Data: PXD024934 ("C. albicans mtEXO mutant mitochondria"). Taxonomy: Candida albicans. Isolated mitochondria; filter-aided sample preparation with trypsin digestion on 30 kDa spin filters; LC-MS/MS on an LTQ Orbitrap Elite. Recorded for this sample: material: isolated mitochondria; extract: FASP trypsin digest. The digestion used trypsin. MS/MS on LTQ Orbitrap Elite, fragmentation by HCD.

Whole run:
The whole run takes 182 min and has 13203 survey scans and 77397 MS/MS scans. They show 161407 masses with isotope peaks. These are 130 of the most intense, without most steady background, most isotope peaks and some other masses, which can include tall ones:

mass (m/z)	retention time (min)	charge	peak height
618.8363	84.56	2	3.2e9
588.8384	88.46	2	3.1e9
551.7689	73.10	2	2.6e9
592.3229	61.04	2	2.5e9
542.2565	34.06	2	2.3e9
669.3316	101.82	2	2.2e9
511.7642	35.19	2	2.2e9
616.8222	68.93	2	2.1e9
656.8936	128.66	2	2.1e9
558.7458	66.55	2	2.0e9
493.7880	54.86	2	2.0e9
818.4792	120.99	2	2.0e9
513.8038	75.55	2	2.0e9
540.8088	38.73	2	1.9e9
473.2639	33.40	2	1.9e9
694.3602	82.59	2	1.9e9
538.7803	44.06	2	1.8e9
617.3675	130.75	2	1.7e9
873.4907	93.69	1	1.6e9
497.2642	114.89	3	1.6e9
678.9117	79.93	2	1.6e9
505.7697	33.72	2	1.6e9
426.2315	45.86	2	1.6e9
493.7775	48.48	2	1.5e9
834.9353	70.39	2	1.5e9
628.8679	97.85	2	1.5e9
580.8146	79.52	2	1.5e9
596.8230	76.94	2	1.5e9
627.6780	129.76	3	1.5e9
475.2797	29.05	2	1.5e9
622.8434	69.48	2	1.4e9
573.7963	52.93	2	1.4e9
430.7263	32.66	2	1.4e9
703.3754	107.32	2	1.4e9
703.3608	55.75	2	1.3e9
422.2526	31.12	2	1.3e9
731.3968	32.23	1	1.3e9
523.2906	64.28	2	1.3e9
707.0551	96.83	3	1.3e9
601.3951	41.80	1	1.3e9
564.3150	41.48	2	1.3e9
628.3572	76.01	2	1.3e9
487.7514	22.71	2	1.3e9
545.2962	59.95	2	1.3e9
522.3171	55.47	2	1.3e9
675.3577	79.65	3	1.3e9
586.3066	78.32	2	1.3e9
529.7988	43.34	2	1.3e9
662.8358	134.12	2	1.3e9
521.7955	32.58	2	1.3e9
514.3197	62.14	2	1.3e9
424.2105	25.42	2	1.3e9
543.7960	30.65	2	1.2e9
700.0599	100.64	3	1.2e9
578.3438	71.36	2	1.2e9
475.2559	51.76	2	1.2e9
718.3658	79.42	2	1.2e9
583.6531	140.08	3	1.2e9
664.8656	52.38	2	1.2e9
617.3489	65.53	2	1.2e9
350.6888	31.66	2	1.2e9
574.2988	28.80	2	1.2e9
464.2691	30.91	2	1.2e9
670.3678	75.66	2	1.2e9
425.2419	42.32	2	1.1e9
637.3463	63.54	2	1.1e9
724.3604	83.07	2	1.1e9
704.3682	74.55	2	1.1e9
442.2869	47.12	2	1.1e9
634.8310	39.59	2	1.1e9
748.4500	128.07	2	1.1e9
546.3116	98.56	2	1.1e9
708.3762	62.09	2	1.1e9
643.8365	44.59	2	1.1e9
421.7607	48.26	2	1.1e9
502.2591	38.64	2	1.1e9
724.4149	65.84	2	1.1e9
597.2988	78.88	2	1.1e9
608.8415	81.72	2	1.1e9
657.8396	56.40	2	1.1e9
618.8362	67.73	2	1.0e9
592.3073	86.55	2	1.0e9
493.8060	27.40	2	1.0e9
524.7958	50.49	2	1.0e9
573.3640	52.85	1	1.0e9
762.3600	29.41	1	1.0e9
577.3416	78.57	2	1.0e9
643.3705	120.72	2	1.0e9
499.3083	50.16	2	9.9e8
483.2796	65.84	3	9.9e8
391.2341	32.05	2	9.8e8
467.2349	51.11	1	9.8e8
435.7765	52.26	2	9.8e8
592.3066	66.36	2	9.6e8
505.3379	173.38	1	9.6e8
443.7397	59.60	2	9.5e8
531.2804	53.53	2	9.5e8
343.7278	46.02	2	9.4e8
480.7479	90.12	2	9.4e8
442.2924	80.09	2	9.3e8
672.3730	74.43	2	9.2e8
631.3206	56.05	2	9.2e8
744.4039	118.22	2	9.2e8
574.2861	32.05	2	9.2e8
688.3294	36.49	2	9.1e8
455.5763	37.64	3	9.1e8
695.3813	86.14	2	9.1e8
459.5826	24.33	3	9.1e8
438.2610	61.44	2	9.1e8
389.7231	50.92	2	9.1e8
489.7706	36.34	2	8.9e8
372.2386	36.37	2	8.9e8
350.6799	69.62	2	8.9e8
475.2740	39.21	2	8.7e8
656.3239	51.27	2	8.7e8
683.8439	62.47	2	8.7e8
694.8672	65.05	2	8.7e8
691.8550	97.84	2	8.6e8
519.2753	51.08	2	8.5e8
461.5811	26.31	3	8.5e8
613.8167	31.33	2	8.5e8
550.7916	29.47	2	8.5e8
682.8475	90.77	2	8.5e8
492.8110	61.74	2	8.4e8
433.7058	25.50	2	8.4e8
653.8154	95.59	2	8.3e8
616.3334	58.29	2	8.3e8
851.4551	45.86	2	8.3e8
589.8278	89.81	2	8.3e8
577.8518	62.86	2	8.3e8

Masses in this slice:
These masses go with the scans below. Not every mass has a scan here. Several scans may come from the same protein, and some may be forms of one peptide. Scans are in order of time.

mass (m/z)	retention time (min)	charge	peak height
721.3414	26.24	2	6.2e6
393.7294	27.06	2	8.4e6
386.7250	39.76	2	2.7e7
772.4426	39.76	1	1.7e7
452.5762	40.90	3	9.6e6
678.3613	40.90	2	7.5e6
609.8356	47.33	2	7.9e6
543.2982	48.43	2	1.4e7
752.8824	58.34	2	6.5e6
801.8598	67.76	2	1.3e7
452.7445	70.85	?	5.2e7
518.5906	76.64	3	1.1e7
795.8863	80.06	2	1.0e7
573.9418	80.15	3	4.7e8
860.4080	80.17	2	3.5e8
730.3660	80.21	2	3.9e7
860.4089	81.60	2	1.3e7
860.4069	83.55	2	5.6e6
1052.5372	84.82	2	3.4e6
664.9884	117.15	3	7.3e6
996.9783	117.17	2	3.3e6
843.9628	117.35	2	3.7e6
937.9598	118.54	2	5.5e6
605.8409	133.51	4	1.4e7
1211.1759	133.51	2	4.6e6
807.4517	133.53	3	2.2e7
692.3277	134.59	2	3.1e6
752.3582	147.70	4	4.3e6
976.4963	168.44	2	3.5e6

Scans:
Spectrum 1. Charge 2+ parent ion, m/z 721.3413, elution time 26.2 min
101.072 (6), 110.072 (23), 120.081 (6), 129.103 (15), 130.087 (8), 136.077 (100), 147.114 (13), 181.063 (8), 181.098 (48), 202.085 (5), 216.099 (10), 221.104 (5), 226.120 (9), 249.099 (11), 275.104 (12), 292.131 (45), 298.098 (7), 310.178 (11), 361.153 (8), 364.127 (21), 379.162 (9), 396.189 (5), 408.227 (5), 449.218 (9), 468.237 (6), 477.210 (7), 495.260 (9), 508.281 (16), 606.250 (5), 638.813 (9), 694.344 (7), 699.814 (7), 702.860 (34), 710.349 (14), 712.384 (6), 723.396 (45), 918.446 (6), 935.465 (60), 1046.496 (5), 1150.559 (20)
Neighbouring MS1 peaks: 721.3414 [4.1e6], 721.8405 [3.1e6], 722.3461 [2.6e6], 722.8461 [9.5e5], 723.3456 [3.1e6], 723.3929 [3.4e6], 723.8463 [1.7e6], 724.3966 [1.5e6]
Marked peaks: 147.114 -> y1+ +K, 408.227 -> y3+ +NF, 495.260 -> y4+ +S, 710.349 -> y6+ +SQ, 935.465 -> y8+ +PQ, 468.237 -> y8++, 1150.559 -> y10+ +SQ, 292.131 -> b2+ +YQ, 379.162 -> b3+ +S, 129.103 -> y1-H2O+, 130.087 -> y1-NH3+, 918.446 -> y8-NH3+, 1046.496 -> y9-NH3+, 275.104 -> b2-NH3+, 361.153 -> b3-H2O+, 202.085 -> int(SN), 216.099 -> int(QS), 226.120 -> int(QP), 477.210 -> int(QSNF), 101.072 -> Q immonium, 120.081 -> F immonium, 136.077 -> Y immonium
Top candidate: YQSQPQSQSNFK
Confidence: near certain, 99%
From: FACT complex subunit SPT16 (CDC68, Q5A1D5)

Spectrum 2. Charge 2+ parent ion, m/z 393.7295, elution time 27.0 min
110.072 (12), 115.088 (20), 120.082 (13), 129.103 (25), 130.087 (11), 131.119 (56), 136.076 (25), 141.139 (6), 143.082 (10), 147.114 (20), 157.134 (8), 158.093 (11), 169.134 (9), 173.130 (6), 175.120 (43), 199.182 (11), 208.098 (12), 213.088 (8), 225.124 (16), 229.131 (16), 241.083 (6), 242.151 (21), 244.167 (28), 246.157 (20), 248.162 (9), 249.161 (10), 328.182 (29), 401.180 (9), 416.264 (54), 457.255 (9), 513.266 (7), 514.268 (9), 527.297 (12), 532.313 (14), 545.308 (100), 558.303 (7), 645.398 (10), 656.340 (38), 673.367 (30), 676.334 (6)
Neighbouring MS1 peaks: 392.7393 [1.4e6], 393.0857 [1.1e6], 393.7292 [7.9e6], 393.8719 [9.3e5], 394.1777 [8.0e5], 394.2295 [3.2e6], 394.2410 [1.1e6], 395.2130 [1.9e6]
Marked peaks: 175.120 -> y1+ +R, 246.157 -> y2+ +A, 416.264 -> y4+ +GL, 545.308 -> y5+ +E, 673.367 -> y6+ +Q, 242.151 -> b2+ +LQ, 158.093 -> y1-NH3+, 229.131 -> y2-NH3+, 527.297 -> y5-H2O+, 656.340 -> y6-NH3+, 328.182 -> y6-H2O++, 225.124 -> b2-NH3+
Top candidate: LQEGLAR
Confidence: very likely, 90%
From: FACT complex subunit SPT16 (CDC68, Q5A1D5)

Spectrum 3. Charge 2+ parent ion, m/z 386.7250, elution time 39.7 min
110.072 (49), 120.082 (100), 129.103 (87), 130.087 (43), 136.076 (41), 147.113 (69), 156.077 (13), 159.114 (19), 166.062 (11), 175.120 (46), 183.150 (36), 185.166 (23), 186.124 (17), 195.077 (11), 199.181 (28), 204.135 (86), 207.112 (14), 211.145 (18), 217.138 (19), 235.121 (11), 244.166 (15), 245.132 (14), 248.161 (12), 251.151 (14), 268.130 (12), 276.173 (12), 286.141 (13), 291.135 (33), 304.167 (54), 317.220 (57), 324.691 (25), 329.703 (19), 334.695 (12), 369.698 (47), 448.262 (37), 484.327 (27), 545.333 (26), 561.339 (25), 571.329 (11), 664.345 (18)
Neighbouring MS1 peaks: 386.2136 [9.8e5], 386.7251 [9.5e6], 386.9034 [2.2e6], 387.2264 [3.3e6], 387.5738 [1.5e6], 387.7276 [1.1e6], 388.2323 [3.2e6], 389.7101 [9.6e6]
Marked peaks: 147.113 -> y1+ +K, 204.135 -> y2+ +G, 317.220 -> y3+ +I, 448.262 -> y4+ +M, 329.703 -> y6++ +PI, 129.103 -> y1-H2O+, 130.087 -> y1-NH3+, 186.124 -> y2-H2O+, 195.077 -> b2-NH3+
Top candidate: NPIMIGK
Confidence: near certain, 99%
From: FACT complex subunit SPT16 (CDC68, Q5A1D5)

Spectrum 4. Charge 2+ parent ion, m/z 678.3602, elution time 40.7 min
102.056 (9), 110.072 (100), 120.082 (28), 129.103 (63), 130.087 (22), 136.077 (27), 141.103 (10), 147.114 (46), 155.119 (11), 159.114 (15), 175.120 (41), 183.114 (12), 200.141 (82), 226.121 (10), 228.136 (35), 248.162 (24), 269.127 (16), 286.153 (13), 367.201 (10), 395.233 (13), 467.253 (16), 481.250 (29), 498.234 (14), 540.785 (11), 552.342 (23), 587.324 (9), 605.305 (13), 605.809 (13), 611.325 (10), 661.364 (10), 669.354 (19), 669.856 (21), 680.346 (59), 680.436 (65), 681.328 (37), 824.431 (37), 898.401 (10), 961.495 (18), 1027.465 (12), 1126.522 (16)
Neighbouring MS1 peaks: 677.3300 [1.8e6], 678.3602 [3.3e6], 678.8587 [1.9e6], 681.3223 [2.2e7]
Marked peaks: 147.114 -> y1+ +K, 248.162 -> y2+ +T, 395.233 -> y3+ +F, 286.153 -> b2+ +ER, 498.234 -> b4+ +PD, 611.325 -> b5+ +L, 824.431 -> b7+ +VN, 961.495 -> b8+ +H, 481.250 -> b8++, 605.305 -> b10++ +FT, 129.103 -> y1-H2O+, 130.087 -> y1-NH3+, 269.127 -> b2-NH3+, 102.056 -> a1+, 669.354 -> precursor-H2O++, 110.072 -> H immonium, 120.082 -> F immonium, 605.809 -> b10++ isotope, 669.856 -> precursor-H2O++ isotope
Top candidate: ERPDLVNHFTK
Confidence: near certain, 99%
From: FACT complex subunit SPT16 (CDC68, Q5A1D5)

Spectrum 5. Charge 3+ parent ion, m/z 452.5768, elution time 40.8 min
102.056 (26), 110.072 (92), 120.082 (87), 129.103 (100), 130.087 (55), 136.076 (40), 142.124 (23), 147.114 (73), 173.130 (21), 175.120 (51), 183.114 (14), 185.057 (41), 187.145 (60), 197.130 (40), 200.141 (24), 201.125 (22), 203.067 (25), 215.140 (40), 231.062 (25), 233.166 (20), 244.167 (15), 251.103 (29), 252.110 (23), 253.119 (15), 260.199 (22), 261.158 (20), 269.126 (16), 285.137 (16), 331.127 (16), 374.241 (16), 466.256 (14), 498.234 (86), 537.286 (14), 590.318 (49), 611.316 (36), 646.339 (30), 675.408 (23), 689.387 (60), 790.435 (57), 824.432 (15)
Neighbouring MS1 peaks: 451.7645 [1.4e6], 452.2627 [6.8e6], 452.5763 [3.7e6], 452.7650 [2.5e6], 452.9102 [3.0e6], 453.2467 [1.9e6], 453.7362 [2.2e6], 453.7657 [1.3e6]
The same neutral mass as scan 4, in a different charge state and at about the same time. Recurring here: scan 4's b4+, b5+, b7+ and y1+.
Marked peaks: 147.114 -> y1+ +K, 646.339 -> y5+, 498.234 -> b4+, 611.316 -> b5+ +L, 824.432 -> b7+ +VN, 129.103 -> y1-H2O+, 130.087 -> y1-NH3+, 269.126 -> b2-NH3+, 102.056 -> a1+, 110.072 -> H immonium, 120.082 -> F immonium
Top candidate: ERPDLVNHFTK
Confidence: near certain, 99%
From: FACT complex subunit SPT16 (CDC68, Q5A1D5)

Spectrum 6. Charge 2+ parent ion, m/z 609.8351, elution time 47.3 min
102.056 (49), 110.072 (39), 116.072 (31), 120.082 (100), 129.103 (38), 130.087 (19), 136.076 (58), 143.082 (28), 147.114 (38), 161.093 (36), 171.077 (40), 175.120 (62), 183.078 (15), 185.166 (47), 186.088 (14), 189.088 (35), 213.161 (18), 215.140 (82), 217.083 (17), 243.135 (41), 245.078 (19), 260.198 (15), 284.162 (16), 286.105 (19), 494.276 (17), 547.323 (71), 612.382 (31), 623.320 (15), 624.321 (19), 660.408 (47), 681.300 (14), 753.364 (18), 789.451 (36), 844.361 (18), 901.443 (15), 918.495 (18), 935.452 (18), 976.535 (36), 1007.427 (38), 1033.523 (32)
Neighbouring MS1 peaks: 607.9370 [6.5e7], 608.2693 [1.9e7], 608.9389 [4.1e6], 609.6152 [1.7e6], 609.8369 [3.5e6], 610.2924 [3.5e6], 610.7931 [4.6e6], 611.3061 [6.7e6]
Marked peaks: 147.114 -> y1+ +K, 260.198 -> y2+ +L, 976.535 -> y9+, 243.135 -> b2+ +LE, 129.103 -> y1-H2O+, 130.087 -> y1-NH3+, 215.140 -> a2+, 102.056 -> E immonium
Top candidate: LESTENTAILK
Confidence: very likely, 90%
From: FACT complex subunit SPT16 (CDC68, Q5A1D5)

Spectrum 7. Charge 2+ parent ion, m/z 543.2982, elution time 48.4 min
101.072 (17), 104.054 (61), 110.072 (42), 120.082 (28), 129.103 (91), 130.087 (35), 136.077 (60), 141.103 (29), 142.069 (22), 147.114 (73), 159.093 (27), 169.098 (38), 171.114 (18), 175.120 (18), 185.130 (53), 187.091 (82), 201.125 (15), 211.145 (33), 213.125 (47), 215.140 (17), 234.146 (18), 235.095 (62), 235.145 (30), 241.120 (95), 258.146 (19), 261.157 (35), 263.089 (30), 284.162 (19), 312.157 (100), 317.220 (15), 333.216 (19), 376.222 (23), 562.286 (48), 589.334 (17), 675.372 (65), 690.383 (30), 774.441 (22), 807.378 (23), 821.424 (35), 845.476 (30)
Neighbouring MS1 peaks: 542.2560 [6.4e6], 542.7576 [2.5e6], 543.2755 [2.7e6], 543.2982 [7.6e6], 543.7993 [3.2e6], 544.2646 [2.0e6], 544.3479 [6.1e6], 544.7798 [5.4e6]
Marked peaks: no assignments
Top candidate: unidentified

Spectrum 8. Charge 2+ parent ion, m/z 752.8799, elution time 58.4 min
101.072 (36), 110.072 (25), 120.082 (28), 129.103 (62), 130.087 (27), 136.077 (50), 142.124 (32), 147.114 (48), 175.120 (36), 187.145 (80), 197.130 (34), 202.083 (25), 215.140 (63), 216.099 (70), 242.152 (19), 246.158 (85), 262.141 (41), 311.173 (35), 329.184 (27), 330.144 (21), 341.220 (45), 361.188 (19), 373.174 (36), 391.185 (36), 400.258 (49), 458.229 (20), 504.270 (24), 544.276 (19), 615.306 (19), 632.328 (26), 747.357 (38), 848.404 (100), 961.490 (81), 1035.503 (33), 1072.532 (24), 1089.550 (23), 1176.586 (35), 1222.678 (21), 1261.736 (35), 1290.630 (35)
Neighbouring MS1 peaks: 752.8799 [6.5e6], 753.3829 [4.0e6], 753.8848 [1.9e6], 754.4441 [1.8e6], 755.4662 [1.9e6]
Marked peaks: 147.114 -> y1+ +K, 262.141 -> y2+ +D, 391.185 -> y3+ +E, 504.270 -> y4+ +I, 632.328 -> y5+ +Q, 747.357 -> y6+ +D, 848.404 -> y7+ +T, 961.490 -> y8+ +L, 1089.550 -> y9+ +Q, 1176.586 -> y10+ +S, 1290.630 -> y11+ +N, 215.140 -> b2+ +IT, 329.184 -> b3+ +N, 544.276 -> b5+ +SQ, 129.103 -> y1-H2O+, 130.087 -> y1-NH3+, 373.174 -> y3-H2O+, 615.306 -> y5-NH3+, 1072.532 -> y9-NH3+, 197.130 -> b2-H2O+, 311.173 -> b3-H2O+, 187.145 -> a2+, 202.083 -> int(NS), 216.099 -> int(TN), 242.152 -> int(QL), 330.144 -> int(NSQ), 458.229 -> int(QLTD), 101.072 -> Q immonium
Top candidate: ITNSQLTDQIEDK
Confidence: near certain, 99%
From: FACT complex subunit SPT16 (CDC68, Q5A1D5)

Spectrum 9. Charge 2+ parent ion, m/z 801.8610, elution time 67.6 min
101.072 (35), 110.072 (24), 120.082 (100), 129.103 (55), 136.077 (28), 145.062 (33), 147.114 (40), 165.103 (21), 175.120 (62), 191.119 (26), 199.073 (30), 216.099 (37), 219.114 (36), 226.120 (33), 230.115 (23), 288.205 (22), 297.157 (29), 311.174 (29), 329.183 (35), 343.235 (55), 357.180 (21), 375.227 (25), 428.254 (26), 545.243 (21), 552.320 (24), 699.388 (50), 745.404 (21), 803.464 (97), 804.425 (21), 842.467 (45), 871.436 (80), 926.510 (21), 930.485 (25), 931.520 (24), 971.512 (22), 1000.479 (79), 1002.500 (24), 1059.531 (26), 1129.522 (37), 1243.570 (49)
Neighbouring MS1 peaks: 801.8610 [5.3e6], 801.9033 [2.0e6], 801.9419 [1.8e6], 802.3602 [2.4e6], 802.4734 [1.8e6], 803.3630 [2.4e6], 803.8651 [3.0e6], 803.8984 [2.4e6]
Marked peaks: 175.120 -> y1+ +R, 288.205 -> y2+ +L, 552.320 -> y4+ +TY, 699.388 -> y5+ +F, 871.436 -> y7+ +GD, 1000.479 -> y8+ +E, 1129.522 -> y9+ +E, 1243.570 -> y10+ +N, 145.062 -> b2+ +SG, 101.072 -> Q immonium, 120.082 -> F immonium, 136.077 -> Y immonium
Top candidate: SGSQNEEGDFTYLR
Confidence: near certain, 99%
From: FACT complex subunit SPT16 (CDC68, Q5A1D5)

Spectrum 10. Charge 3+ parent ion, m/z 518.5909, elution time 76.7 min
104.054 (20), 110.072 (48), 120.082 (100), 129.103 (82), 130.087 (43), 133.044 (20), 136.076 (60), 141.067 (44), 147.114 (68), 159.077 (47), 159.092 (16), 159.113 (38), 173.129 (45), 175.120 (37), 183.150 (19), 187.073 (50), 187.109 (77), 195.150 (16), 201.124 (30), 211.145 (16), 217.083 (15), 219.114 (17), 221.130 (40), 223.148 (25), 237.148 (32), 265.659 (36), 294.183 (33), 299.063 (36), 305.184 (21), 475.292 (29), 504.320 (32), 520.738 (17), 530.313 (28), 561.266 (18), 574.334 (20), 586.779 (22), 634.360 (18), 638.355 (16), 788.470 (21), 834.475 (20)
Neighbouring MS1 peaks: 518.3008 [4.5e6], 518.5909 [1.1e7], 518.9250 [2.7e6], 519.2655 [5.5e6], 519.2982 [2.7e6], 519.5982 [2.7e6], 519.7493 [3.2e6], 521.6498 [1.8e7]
Marked peaks: 147.114 -> y1+ +K, 294.183 -> y2+ +F, 504.320 -> y4+ +PI, 187.073 -> b2+ +AD, 129.103 -> y1-H2O+, 130.087 -> y1-NH3+, 159.077 -> a2+, 120.082 -> F immonium
Top candidate: ADATDADDFKPIFK
Confidence: very likely, 90%
From: FACT complex subunit SPT16 (CDC68, Q5A1D5)

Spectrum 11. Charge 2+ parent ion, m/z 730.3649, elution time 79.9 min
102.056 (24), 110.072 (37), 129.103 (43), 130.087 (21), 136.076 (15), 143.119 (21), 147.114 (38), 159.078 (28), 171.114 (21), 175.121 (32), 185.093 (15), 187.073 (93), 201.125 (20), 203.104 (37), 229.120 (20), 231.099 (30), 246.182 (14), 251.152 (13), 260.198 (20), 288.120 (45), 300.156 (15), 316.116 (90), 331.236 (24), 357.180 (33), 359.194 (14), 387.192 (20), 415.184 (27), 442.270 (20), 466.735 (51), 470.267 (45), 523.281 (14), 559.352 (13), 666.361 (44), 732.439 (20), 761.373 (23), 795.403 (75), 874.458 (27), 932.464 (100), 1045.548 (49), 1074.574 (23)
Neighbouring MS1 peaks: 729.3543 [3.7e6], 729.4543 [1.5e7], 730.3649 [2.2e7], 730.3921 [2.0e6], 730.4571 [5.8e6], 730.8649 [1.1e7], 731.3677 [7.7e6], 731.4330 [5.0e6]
Marked peaks: 175.121 -> y1+ +R, 666.361 -> y5+, 795.403 -> y6+ +E, 932.464 -> y7+ +H, 466.735 -> y7++, 1045.548 -> y8+ +L, 523.281 -> y8++, 187.073 -> b2+ +GE, 316.116 -> b3+ +E, 415.184 -> b4+ +V, 159.078 -> a2+, 288.120 -> a3+, 387.192 -> a4+, 201.125 -> int(EV-CO), 229.120 -> int(EV), 251.152 -> int(LH), 102.056 -> E immonium, 110.072 -> H immonium, 136.076 -> Y immonium
Top candidate: GEEVLHEYTQVR
Confidence: near certain, 99%
From: Aldehyde dehydrogenase (NAD(P)(+)) (ALD5, A0A1D8PGT5)

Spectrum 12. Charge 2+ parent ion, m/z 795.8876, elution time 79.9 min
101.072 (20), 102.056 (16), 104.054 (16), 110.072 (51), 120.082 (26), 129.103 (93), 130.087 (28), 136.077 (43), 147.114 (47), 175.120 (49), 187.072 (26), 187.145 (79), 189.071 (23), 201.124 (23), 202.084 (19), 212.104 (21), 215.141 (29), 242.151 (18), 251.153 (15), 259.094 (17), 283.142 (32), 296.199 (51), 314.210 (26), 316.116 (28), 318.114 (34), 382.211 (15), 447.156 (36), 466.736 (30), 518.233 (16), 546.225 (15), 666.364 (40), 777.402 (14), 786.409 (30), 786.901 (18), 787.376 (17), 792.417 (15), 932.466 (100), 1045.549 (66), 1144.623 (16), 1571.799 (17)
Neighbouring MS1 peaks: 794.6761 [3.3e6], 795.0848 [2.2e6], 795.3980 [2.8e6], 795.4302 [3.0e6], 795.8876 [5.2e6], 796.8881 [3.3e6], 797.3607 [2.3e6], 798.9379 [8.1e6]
Relative to scan 11, the neutral mass is about 131.05 Da heavier. Shared peaks include that scan's y1+, y5+, y7+, y7++ and y8+. Shifted by that mass: that scan's b2+ to 318.114 (b3+ here), b3+ to 447.156 (b4+ here), b4+ to 546.225 (b5+ here).
Marked peaks: 175.120 -> y1+ +R, 666.364 -> y5+, 932.466 -> y7+ +HE, 466.736 -> y7++, 1045.549 -> y8+ +L, 1144.623 -> y9+ +V, 189.071 -> b2+ +MG, 318.114 -> b3+ +E, 447.156 -> b4+ +E, 546.225 -> b5+ +V, 518.233 -> a5+, 787.376 -> precursor-NH3++, 187.072 -> int(GE), 251.153 -> int(LH), 259.094 -> int(EE), 316.116 -> int(GEE), 101.072 -> Q immonium, 102.056 -> E immonium, 104.054 -> M immonium, 110.072 -> H immonium, 136.077 -> Y immonium
Top candidate: MGEEVLHEYTQVR
Confidence: near certain, 99%
From: Aldehyde dehydrogenase (NAD(P)(+)) (ALD5, A0A1D8PGT5)

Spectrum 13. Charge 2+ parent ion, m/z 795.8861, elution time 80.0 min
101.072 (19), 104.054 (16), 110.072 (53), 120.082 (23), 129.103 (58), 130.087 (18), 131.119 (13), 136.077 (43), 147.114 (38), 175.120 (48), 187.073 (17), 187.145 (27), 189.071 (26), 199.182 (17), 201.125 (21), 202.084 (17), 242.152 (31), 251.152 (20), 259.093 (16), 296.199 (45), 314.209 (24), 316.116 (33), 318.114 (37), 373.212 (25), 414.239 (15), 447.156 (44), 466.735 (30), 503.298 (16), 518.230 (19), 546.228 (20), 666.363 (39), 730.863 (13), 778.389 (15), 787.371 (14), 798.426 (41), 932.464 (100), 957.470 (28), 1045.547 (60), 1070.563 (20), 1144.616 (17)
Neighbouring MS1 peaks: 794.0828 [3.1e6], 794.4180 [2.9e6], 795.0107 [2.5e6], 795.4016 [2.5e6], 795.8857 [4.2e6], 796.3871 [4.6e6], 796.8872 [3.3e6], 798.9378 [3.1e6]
Same precursor as scan 12 and at about the same time. Recurring here: scan 12's b4+, b5+, y1+, y5+, y7+, y7++, y8+ and y9+.
Marked peaks: 175.120 -> y1+ +R, 503.298 -> y4+ +TQV, 666.363 -> y5+ +Y, 932.464 -> y7+ +HE, 466.735 -> y7++, 1045.547 -> y8+ +L, 1144.616 -> y9+ +V, 189.071 -> b2+ +MG, 318.114 -> b3+ +E, 447.156 -> b4+ +E, 546.228 -> b5+ +V, 518.230 -> a5+, 787.371 -> precursor-NH3++, 187.073 -> int(GE), 251.152 -> int(LH), 259.093 -> int(EE), 316.116 -> int(GEE), 101.072 -> Q immonium, 104.054 -> M immonium, 110.072 -> H immonium, 136.077 -> Y immonium
Top candidate: MGEEVLHEYTQVR
Confidence: near certain, 99%
From: Aldehyde dehydrogenase (NAD(P)(+)) (ALD5, A0A1D8PGT5)

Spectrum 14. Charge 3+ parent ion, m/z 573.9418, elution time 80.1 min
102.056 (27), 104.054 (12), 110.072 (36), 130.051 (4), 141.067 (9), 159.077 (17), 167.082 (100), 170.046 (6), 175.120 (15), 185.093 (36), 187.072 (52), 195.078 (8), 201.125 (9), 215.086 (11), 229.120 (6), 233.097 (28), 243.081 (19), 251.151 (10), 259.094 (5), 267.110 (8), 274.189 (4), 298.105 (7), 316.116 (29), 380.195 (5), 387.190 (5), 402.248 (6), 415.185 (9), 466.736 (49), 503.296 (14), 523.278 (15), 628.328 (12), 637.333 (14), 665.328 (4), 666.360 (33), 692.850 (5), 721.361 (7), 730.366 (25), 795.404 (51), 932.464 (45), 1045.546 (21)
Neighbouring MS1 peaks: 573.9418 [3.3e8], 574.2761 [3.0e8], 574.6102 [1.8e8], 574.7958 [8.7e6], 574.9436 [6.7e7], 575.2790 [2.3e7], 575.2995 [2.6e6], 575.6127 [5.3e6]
Compared with scan 12, this peptide measures about 129.04 Da heavier. Recurring here: that scan's y1+, y5+, y7+, y7++ and y8+.
Marked peaks: 175.120 -> y1+ +R, 274.189 -> y2+ +V, 402.248 -> y3+ +Q, 503.296 -> y4+ +T, 666.360 -> y5+ +Y, 795.404 -> y6+ +E, 932.464 -> y7+ +H, 466.736 -> y7++, 1045.546 -> y8+ +L, 523.278 -> y8++, 637.333 -> y10++ +EV, 730.366 -> y12++ +GE, 628.328 -> y10-H2O++, 692.850 -> y11-H2O++, 721.361 -> y12-H2O++, 243.081 -> b2-H2O+, 102.056 -> a1+, 233.097 -> a2+, 159.077 -> int(GE-CO), 187.072 -> int(GE), 201.125 -> int(EV-CO), 229.120 -> int(EV), 251.151 -> int(LH), 259.094 -> int(EE), 267.110 -> int(HE), 298.105 -> int(GEE-H2O), 316.116 -> int(GEE), 380.195 -> int(LHE), 415.185 -> int(GEEV), 104.054 -> M immonium, 110.072 -> H immonium
Top candidate: EMGEEVLHEYTQVR
Confidence: near certain, 99%
From: Aldehyde dehydrogenase (NAD(P)(+)) (ALD5, A0A1D8PGT5)

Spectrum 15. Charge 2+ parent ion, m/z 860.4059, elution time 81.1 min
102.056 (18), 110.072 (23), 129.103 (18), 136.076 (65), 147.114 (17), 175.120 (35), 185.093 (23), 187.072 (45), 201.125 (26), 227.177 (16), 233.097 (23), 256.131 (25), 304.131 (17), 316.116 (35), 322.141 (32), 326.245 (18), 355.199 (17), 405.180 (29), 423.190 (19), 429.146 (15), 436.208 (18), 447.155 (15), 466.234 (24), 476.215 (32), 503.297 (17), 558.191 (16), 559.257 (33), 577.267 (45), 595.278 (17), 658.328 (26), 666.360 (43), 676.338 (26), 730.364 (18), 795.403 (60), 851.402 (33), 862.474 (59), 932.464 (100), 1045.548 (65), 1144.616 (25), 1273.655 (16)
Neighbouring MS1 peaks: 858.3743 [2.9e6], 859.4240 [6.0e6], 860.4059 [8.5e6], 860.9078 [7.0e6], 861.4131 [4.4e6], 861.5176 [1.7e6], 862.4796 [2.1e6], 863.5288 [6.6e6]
Same neutral mass as scan 14, at another charge. The peaks in common include that scan's y1+, y4+, y5+, y6+, y7+, y8+ and y12++.
Marked peaks: 175.120 -> y1+ +R, 503.297 -> y4+ +TQV, 666.360 -> y5+ +Y, 795.403 -> y6+ +E, 932.464 -> y7+ +H, 1045.548 -> y8+ +L, 1144.616 -> y9+ +V, 1273.655 -> y10+ +E, 730.364 -> y12++ +GE, 447.155 -> b4+, 429.146 -> b4-H2O+, 558.191 -> b5-H2O+, 102.056 -> a1+, 233.097 -> a2+, 851.402 -> precursor-H2O++, 187.072 -> int(GE), 316.116 -> int(GEE), 110.072 -> H immonium, 136.076 -> Y immonium
Top candidate: EMGEEVLHEYTQVR
Confidence: near certain, 99%
From: Aldehyde dehydrogenase (NAD(P)(+)) (ALD5, A0A1D8PGT5)

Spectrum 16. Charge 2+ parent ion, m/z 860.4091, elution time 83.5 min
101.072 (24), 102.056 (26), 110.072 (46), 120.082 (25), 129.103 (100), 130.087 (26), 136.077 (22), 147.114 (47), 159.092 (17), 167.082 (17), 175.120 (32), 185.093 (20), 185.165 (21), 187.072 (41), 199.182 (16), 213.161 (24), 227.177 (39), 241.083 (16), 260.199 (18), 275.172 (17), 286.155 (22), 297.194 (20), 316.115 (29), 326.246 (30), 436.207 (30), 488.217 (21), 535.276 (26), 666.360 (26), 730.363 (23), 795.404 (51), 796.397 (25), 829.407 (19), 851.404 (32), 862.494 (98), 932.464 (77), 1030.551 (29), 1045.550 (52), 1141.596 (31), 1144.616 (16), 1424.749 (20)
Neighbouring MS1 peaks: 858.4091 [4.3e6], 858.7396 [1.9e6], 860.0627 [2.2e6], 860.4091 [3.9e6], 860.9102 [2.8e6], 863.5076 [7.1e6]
The same neutral mass as scan 14, in a different charge state, but 3 min later. Recurring here: that scan's y1+, y5+, y6+, y7+, y8+ and y12++.
Marked peaks: 175.120 -> y1+ +R, 666.360 -> y5+, 795.404 -> y6+ +E, 932.464 -> y7+ +H, 1045.550 -> y8+ +L, 1144.616 -> y9+ +V, 730.363 -> y12++ +GEE, 102.056 -> a1+, 851.404 -> precursor-H2O++, 316.115 -> int(GEE), 101.072 -> Q immonium, 110.072 -> H immonium, 136.077 -> Y immonium
Top candidate: EMGEEVLHEYTQVR
Confidence: near certain, 99%
From: Aldehyde dehydrogenase (NAD(P)(+)) (ALD5, A0A1D8PGT5)

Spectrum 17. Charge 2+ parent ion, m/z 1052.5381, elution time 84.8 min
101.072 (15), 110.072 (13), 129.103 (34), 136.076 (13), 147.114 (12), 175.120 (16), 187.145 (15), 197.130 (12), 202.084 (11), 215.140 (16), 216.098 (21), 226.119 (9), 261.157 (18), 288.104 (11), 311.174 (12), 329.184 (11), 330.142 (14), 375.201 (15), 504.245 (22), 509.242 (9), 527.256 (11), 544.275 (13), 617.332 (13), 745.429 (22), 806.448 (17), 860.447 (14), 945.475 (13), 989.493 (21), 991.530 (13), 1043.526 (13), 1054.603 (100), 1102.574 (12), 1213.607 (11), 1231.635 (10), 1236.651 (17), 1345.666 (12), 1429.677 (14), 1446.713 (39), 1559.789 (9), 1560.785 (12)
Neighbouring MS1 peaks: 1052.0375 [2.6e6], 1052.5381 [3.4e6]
Marked peaks: 147.114 -> y1+ +K, 261.157 -> y2+ +N, 375.201 -> y3+ +N, 504.245 -> y4+ +E, 617.332 -> y5+ +I, 745.429 -> y6+ +K, 860.447 -> y7+ +D, 989.493 -> y8+ +E, 1102.574 -> y9+ +I, 1345.666 -> y11+ +DQ, 1446.713 -> y12+ +T, 1559.789 -> y13+ +L, 215.140 -> b2+ +IT, 329.184 -> b3+ +N, 544.275 -> b5+ +SQ, 129.103 -> y1-H2O+, 1213.607 -> y10-NH3+, 1429.677 -> y12-NH3+, 197.130 -> b2-H2O+, 311.174 -> b3-H2O+, 527.256 -> b5-NH3+, 187.145 -> a2+, 1043.526 -> precursor-NH3++, 202.084 -> int(NS), 216.098 -> int(TN), 330.142 -> int(NSQ), 101.072 -> Q immonium, 1560.785 -> y13+ isotope
Top candidate: ITNSQLTDQIEDKIENNK at M+1
Confidence: near certain, 99%
From: FACT complex subunit SPT16 (CDC68, Q5A1D5)

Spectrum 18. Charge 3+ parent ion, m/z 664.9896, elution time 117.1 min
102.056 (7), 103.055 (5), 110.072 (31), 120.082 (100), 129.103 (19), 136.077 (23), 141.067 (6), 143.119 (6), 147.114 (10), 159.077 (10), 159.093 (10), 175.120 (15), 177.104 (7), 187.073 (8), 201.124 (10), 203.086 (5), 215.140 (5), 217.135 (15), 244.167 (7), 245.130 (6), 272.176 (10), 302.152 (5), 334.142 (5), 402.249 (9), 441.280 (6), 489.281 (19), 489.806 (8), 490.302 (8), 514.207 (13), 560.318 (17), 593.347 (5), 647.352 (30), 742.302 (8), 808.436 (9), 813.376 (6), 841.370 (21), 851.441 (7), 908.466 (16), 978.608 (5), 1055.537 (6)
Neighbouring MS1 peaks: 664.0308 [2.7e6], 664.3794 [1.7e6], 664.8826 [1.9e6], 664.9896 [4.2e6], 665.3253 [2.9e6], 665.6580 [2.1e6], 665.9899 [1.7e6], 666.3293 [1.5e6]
Marked peaks: 175.120 -> y1+ +R, 402.249 -> y4+ +GIG, 489.281 -> y5+ +S, 560.318 -> y6+ +A, 647.352 -> y7+ +S, 851.441 -> y9+ +GF, 908.466 -> y10+ +G, 1055.537 -> y11+ +F, 514.207 -> b4+, 742.302 -> b6+ +PM, 841.370 -> b7+ +V, 813.376 -> a7+, 141.067 -> int(SA-H2O), 159.077 -> int(SA), 217.135 -> int(PF-CO), 245.130 -> int(PF), 302.152 -> int(PFG), 110.072 -> H immonium, 120.082 -> F immonium
Top candidate: NDFHPMVPFGGFSASGIGR
Confidence: near certain, 99%
From: Aldehyde dehydrogenase (NAD(P)(+)) (ALD5, A0A1D8PGT5)

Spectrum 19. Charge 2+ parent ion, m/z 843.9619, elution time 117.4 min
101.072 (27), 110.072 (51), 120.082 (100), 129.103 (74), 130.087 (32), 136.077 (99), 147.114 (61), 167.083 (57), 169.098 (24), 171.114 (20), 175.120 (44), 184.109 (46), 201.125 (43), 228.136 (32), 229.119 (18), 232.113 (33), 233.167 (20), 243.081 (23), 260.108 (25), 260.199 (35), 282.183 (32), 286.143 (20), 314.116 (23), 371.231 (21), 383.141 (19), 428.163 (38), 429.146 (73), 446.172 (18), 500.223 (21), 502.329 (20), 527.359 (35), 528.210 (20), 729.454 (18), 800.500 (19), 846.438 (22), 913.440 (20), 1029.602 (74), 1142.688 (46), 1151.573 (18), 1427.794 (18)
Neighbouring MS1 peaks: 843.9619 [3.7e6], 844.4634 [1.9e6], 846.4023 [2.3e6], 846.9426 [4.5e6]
Marked peaks: 147.114 -> y1+ +K, 260.199 -> y2+ +L, 502.329 -> y4+ +IE, 729.454 -> y6+ +NL, 800.500 -> y7+ +A, 1029.602 -> y9+ +TQ, 1142.688 -> y10+ +I, 260.108 -> b2+ +QM, 446.172 -> b4+ +AD, 129.103 -> y1-H2O+, 130.087 -> y1-NH3+, 371.231 -> y3-H2O+, 243.081 -> b2-NH3+, 314.116 -> b3-NH3+, 428.163 -> b4-H2O+, 429.146 -> b4-NH3+, 528.210 -> b5-NH3+, 101.072 -> a1+, 232.113 -> a2+, 228.136 -> int(NL), 286.143 -> int(ADV)
Top candidate: QMADVITQANLIELK
Confidence: near certain, 99%
From: FACT complex subunit SPT16 (CDC68, Q5A1D5)

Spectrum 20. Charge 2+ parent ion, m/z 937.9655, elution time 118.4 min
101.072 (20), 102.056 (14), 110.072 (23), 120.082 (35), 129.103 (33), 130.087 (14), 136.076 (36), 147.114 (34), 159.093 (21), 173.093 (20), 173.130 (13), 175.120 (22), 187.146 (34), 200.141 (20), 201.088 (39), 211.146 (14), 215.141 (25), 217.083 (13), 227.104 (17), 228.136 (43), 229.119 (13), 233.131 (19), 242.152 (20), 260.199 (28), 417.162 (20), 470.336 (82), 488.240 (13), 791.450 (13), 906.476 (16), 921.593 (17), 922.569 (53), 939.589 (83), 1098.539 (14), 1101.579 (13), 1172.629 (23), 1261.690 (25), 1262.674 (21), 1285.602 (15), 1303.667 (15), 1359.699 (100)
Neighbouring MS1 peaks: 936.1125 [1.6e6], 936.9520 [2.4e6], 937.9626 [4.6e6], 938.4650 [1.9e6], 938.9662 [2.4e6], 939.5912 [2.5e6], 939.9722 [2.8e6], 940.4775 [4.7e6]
Marked peaks: 175.120 -> y1+ +R, 791.450 -> y6+, 906.476 -> y7+ +D, 1359.699 -> y11+, 201.088 -> b2+ +AE, 417.162 -> b4+ +TD, 173.093 -> a2+, 101.072 -> Q immonium, 102.056 -> E immonium, 120.082 -> F immonium
Top candidate: AETDVPENIDEFVLQR
Confidence: very likely, 90%
From: chitin synthase (CHS8, A0A1D8PJ29)

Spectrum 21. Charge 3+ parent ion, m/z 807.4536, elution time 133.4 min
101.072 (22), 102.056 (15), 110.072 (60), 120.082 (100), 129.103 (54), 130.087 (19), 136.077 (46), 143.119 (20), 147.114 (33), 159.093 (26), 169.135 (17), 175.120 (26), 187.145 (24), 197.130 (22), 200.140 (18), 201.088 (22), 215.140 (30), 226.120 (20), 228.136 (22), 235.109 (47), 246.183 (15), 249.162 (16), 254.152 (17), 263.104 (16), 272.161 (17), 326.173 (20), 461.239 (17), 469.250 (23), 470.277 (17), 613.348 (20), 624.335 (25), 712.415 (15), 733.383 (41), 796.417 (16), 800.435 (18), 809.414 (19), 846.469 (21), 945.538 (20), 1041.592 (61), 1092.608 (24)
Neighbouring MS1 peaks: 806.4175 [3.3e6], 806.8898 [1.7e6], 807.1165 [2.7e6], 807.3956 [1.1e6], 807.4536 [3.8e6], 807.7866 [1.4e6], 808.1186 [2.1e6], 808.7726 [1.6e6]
Marked peaks: 147.114 -> y1+ +K, 246.183 -> y2+ +V, 1041.592 -> y9+, 263.104 -> b2+ +DF, 800.435 -> b7+, 469.250 -> b8++ +H, 129.103 -> y1-H2O+, 130.087 -> y1-NH3+, 624.335 -> b11-H2O++, 235.109 -> a2+, 326.173 -> int(PVE), 102.056 -> E immonium, 110.072 -> H immonium, 120.082 -> F immonium
Top candidate: DFNKPVVHINTIPVELLEDVK at M+1
Confidence: very likely, 90%
From: FACT complex subunit SPT16 (CDC68, Q5A1D5)

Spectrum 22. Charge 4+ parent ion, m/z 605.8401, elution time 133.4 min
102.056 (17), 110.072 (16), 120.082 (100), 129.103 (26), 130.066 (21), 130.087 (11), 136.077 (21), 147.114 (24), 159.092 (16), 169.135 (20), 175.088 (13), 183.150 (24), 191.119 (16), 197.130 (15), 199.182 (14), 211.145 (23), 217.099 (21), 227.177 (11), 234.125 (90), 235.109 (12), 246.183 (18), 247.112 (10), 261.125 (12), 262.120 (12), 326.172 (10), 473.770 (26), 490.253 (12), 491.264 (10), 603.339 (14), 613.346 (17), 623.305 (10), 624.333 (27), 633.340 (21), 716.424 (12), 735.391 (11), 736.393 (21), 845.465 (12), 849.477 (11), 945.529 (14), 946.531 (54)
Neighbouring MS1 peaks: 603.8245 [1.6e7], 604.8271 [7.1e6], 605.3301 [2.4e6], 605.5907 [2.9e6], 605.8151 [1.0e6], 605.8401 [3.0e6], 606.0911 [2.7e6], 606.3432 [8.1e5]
Marked peaks: 147.114 -> y1+ +K, 246.183 -> y2+ +V, 490.253 -> y4+ +ED, 603.339 -> y5+ +L, 716.424 -> y6+ +L, 845.465 -> y7+ +E, 633.340 -> b11++, 129.103 -> y1-H2O+, 130.087 -> y1-NH3+, 624.333 -> b11-H2O++, 235.109 -> a2+, 326.172 -> int(PVE), 102.056 -> E immonium, 110.072 -> H immonium, 120.082 -> F immonium
Top candidate: DFNKPVVHINTIPVELLEDVK at M+1
Confidence: very likely, 90%
From: FACT complex subunit SPT16 (CDC68, Q5A1D5)

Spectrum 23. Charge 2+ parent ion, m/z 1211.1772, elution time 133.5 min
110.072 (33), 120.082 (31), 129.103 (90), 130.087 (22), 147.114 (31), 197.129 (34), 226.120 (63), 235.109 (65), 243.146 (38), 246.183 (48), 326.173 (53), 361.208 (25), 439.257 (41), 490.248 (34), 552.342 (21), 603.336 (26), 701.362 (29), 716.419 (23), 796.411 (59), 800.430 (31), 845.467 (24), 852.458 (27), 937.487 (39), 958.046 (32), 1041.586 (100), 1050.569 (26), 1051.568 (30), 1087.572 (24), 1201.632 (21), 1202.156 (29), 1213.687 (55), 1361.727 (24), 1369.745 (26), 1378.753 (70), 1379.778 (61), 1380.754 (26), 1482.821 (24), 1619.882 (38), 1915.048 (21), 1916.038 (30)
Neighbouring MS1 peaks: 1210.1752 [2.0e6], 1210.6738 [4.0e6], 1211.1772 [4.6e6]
Marked peaks: 147.114 -> y1+ +K, 246.183 -> y2+ +V, 361.208 -> y3+ +D, 490.248 -> y4+ +E, 603.336 -> y5+ +L, 716.419 -> y6+ +L, 845.467 -> y7+ +E, 1041.586 -> y9+ +PV, 1369.745 -> y12+ +NTI, 1482.821 -> y13+ +I, 1619.882 -> y14+ +H, 958.046 -> y17++ +PVV, 701.362 -> b6+, 800.430 -> b7+ +V, 937.487 -> b8+ +H, 1050.569 -> b9+ +I, 1378.753 -> b12+ +NTI, 852.458 -> b15++ +PVE, 1087.572 -> b19++, 129.103 -> y1-H2O+, 130.087 -> y1-NH3+, 1361.727 -> b12-NH3+, 235.109 -> a2+, 1201.632 -> precursor-NH3++, 197.129 -> int(PV), 243.146 -> int(NK), 326.173 -> int(PVE), 439.257 -> int(IPVE), 552.342 -> int(PVELL), 110.072 -> H immonium, 120.082 -> F immonium, 1051.568 -> b9+ isotope
Top candidate: DFNKPVVHINTIPVELLEDVK at M+2
Confidence: near certain, 99%
From: FACT complex subunit SPT16 (CDC68, Q5A1D5)

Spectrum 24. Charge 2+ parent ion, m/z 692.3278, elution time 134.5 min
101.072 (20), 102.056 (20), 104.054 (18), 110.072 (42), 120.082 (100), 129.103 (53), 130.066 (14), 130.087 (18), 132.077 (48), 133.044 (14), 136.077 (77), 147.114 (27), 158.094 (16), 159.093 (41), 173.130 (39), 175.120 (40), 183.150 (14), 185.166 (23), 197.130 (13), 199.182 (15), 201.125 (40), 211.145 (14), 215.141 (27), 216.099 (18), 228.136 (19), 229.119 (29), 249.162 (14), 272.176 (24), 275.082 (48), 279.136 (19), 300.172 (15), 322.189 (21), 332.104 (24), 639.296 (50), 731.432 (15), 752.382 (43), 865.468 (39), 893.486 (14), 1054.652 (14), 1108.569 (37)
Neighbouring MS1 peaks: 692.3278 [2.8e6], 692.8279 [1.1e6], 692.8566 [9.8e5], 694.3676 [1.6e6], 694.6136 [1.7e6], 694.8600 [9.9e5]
Marked peaks: 175.120 -> y1+ +R, 322.189 -> y2+ +F, 639.296 -> y5+ +GME, 752.382 -> y6+ +L, 865.468 -> y7+ +L, 1108.569 -> y9+ +GW, 275.082 -> b2+ +NC[Carbamidomethyl], 332.104 -> b3+ +G, 158.094 -> y1-NH3+, 272.176 -> int(WL-CO), 300.172 -> int(WL), 102.056 -> E immonium, 104.054 -> M immonium, 120.082 -> F immonium, 133.044 -> C(cam) immonium, 159.093 -> W immonium
Top candidate: NC[Carbamidomethyl]GWLLGMEFR at M+1
Confidence: near certain, 99%
From: FACT complex subunit SPT16 (CDC68, Q5A1D5)

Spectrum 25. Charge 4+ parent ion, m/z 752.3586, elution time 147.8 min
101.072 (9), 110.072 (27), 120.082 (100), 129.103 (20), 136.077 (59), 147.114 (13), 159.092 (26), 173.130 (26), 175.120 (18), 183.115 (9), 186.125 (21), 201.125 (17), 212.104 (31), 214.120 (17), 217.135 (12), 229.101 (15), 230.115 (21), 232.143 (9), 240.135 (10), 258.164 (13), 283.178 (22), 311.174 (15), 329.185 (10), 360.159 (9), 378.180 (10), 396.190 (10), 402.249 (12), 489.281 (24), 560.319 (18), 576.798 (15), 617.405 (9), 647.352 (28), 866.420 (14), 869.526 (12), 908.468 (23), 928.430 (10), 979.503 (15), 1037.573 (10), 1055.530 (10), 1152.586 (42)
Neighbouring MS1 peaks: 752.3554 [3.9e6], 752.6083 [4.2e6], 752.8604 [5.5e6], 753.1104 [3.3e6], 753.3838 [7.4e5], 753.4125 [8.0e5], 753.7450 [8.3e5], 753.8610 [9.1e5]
Marked peaks: 175.120 -> y1+ +R, 232.143 -> y2+ +G, 402.249 -> y4+ +GI, 489.281 -> y5+ +S, 560.319 -> y6+ +A, 647.352 -> y7+ +S, 908.468 -> y10+ +GGF, 1055.530 -> y11+ +F, 1152.586 -> y12+ +P, 576.798 -> y12++, 230.115 -> b3+ +AGT, 329.185 -> b4+ +V, 212.104 -> b3-H2O+, 311.174 -> b4-H2O+, 101.072 -> a2+, 173.130 -> int(TV-CO), 183.115 -> int(TV-H2O), 186.125 -> int(VN-CO), 201.125 -> int(TV), 214.120 -> int(VN), 229.101 -> int(PM), 110.072 -> H immonium, 120.082 -> F immonium, 136.077 -> Y immonium, 159.092 -> W immonium
Top candidate: AGTVWVNTYNDFHPMVPFGGFSASGIGR and a sodium ion in place of a proton (+21.982 Da), position not fixed by the fragments
Confidence: toss-up, 40%
From: Aldehyde dehydrogenase (NAD(P)(+)) (ALD5, A0A1D8PGT5), if the peptide is right

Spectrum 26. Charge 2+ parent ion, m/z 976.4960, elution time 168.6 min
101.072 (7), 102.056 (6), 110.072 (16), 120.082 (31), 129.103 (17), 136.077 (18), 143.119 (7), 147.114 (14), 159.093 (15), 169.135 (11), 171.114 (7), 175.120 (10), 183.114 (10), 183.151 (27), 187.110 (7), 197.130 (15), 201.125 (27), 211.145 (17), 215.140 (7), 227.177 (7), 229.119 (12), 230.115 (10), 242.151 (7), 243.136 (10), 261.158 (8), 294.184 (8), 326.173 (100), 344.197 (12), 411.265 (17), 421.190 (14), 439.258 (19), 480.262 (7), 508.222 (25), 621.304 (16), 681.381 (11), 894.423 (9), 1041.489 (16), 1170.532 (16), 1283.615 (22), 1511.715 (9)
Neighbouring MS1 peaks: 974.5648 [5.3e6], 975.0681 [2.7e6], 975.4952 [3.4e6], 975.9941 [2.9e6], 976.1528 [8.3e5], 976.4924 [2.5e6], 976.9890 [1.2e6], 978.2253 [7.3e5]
Marked peaks: no assignments
Top candidate: none found
Some peaks fit a peptide that may have been co-isolated: EVPLDILEFC[Carbamidomethyl]ILSC[Carbamidomethyl]GGK (2+), giving 147.114 -> y1+, 229.119 -> b2+, 261.158 -> y3+, 326.173 -> b3+, 421.190 -> y4+, 439.258 -> b4+, 508.222 -> y5+, 621.304 -> y6+, 894.423 -> y8+, 1041.489 -> y9+, 1170.532 -> y10+, 1283.615 -> y11+, 1511.715 -> y13+

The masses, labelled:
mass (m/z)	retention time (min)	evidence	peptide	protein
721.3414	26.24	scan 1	YQSQPQSQSNFK	CDC68
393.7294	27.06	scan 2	LQEGLAR	CDC68
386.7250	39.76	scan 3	NPIMIGK	CDC68
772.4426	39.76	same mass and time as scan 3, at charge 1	NPIMIGK	CDC68
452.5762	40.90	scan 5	ERPDLVNHFTK	CDC68
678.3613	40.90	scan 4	ERPDLVNHFTK	CDC68
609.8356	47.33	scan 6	LESTENTAILK	CDC68
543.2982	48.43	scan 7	unknown	-
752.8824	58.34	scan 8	ITNSQLTDQIEDK	CDC68
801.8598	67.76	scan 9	SGSQNEEGDFTYLR	CDC68
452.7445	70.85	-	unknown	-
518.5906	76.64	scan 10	ADATDADDFKPIFK	CDC68
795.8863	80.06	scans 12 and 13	MGEEVLHEYTQVR	ALD5
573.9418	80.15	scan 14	EMGEEVLHEYTQVR	ALD5
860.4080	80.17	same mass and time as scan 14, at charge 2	EMGEEVLHEYTQVR	ALD5
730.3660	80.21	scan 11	GEEVLHEYTQVR	ALD5
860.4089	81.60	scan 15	EMGEEVLHEYTQVR	ALD5
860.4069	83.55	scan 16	EMGEEVLHEYTQVR	ALD5
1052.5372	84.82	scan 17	ITNSQLTDQIEDKIENNK at M+1	CDC68
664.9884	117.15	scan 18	NDFHPMVPFGGFSASGIGR	ALD5
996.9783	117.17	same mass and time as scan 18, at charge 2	NDFHPMVPFGGFSASGIGR	ALD5
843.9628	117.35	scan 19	QMADVITQANLIELK	CDC68
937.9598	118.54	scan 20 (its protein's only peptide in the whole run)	AETDVPENIDEFVLQR	CHS8 (rests on one peptide)
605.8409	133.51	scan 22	DFNKPVVHINTIPVELLEDVK at M+1	CDC68
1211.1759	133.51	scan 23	DFNKPVVHINTIPVELLEDVK at M+2	CDC68
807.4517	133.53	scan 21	DFNKPVVHINTIPVELLEDVK at M+1	CDC68
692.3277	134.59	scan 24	NC[Carbamidomethyl]GWLLGMEFR at M+1	CDC68
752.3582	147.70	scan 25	AGTVWVNTYNDFHPMVPFGGFSASGIGR with a sodium ion in place of a proton (+21.982 Da) (unlocalised) (only a guess)	ALD5, if the peptide is right
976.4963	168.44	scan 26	unknown	-

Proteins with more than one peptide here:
- Scans 1, 2, 3, 4, 5, 6, 8, 9, 10, 17, 19, 21, 22, 23 and 24: 12 peptides of FACT complex subunit SPT16 (CDC68, Q5A1D5). These scans cover residues 212-229, 351-372, 489-499, 530-536, 540-553, 600-613, 678-692, 726-737, 771-777 and 912-932 of its 1060 residues.
- Scans 11, 12, 13, 14, 15, 16 and 18: 4 peptides of Aldehyde dehydrogenase (NAD(P)(+)) (ALD5, A0A1D8PGT5). These scans cover residues 457-489 of its 499 residues. Scan 25 may belong here too.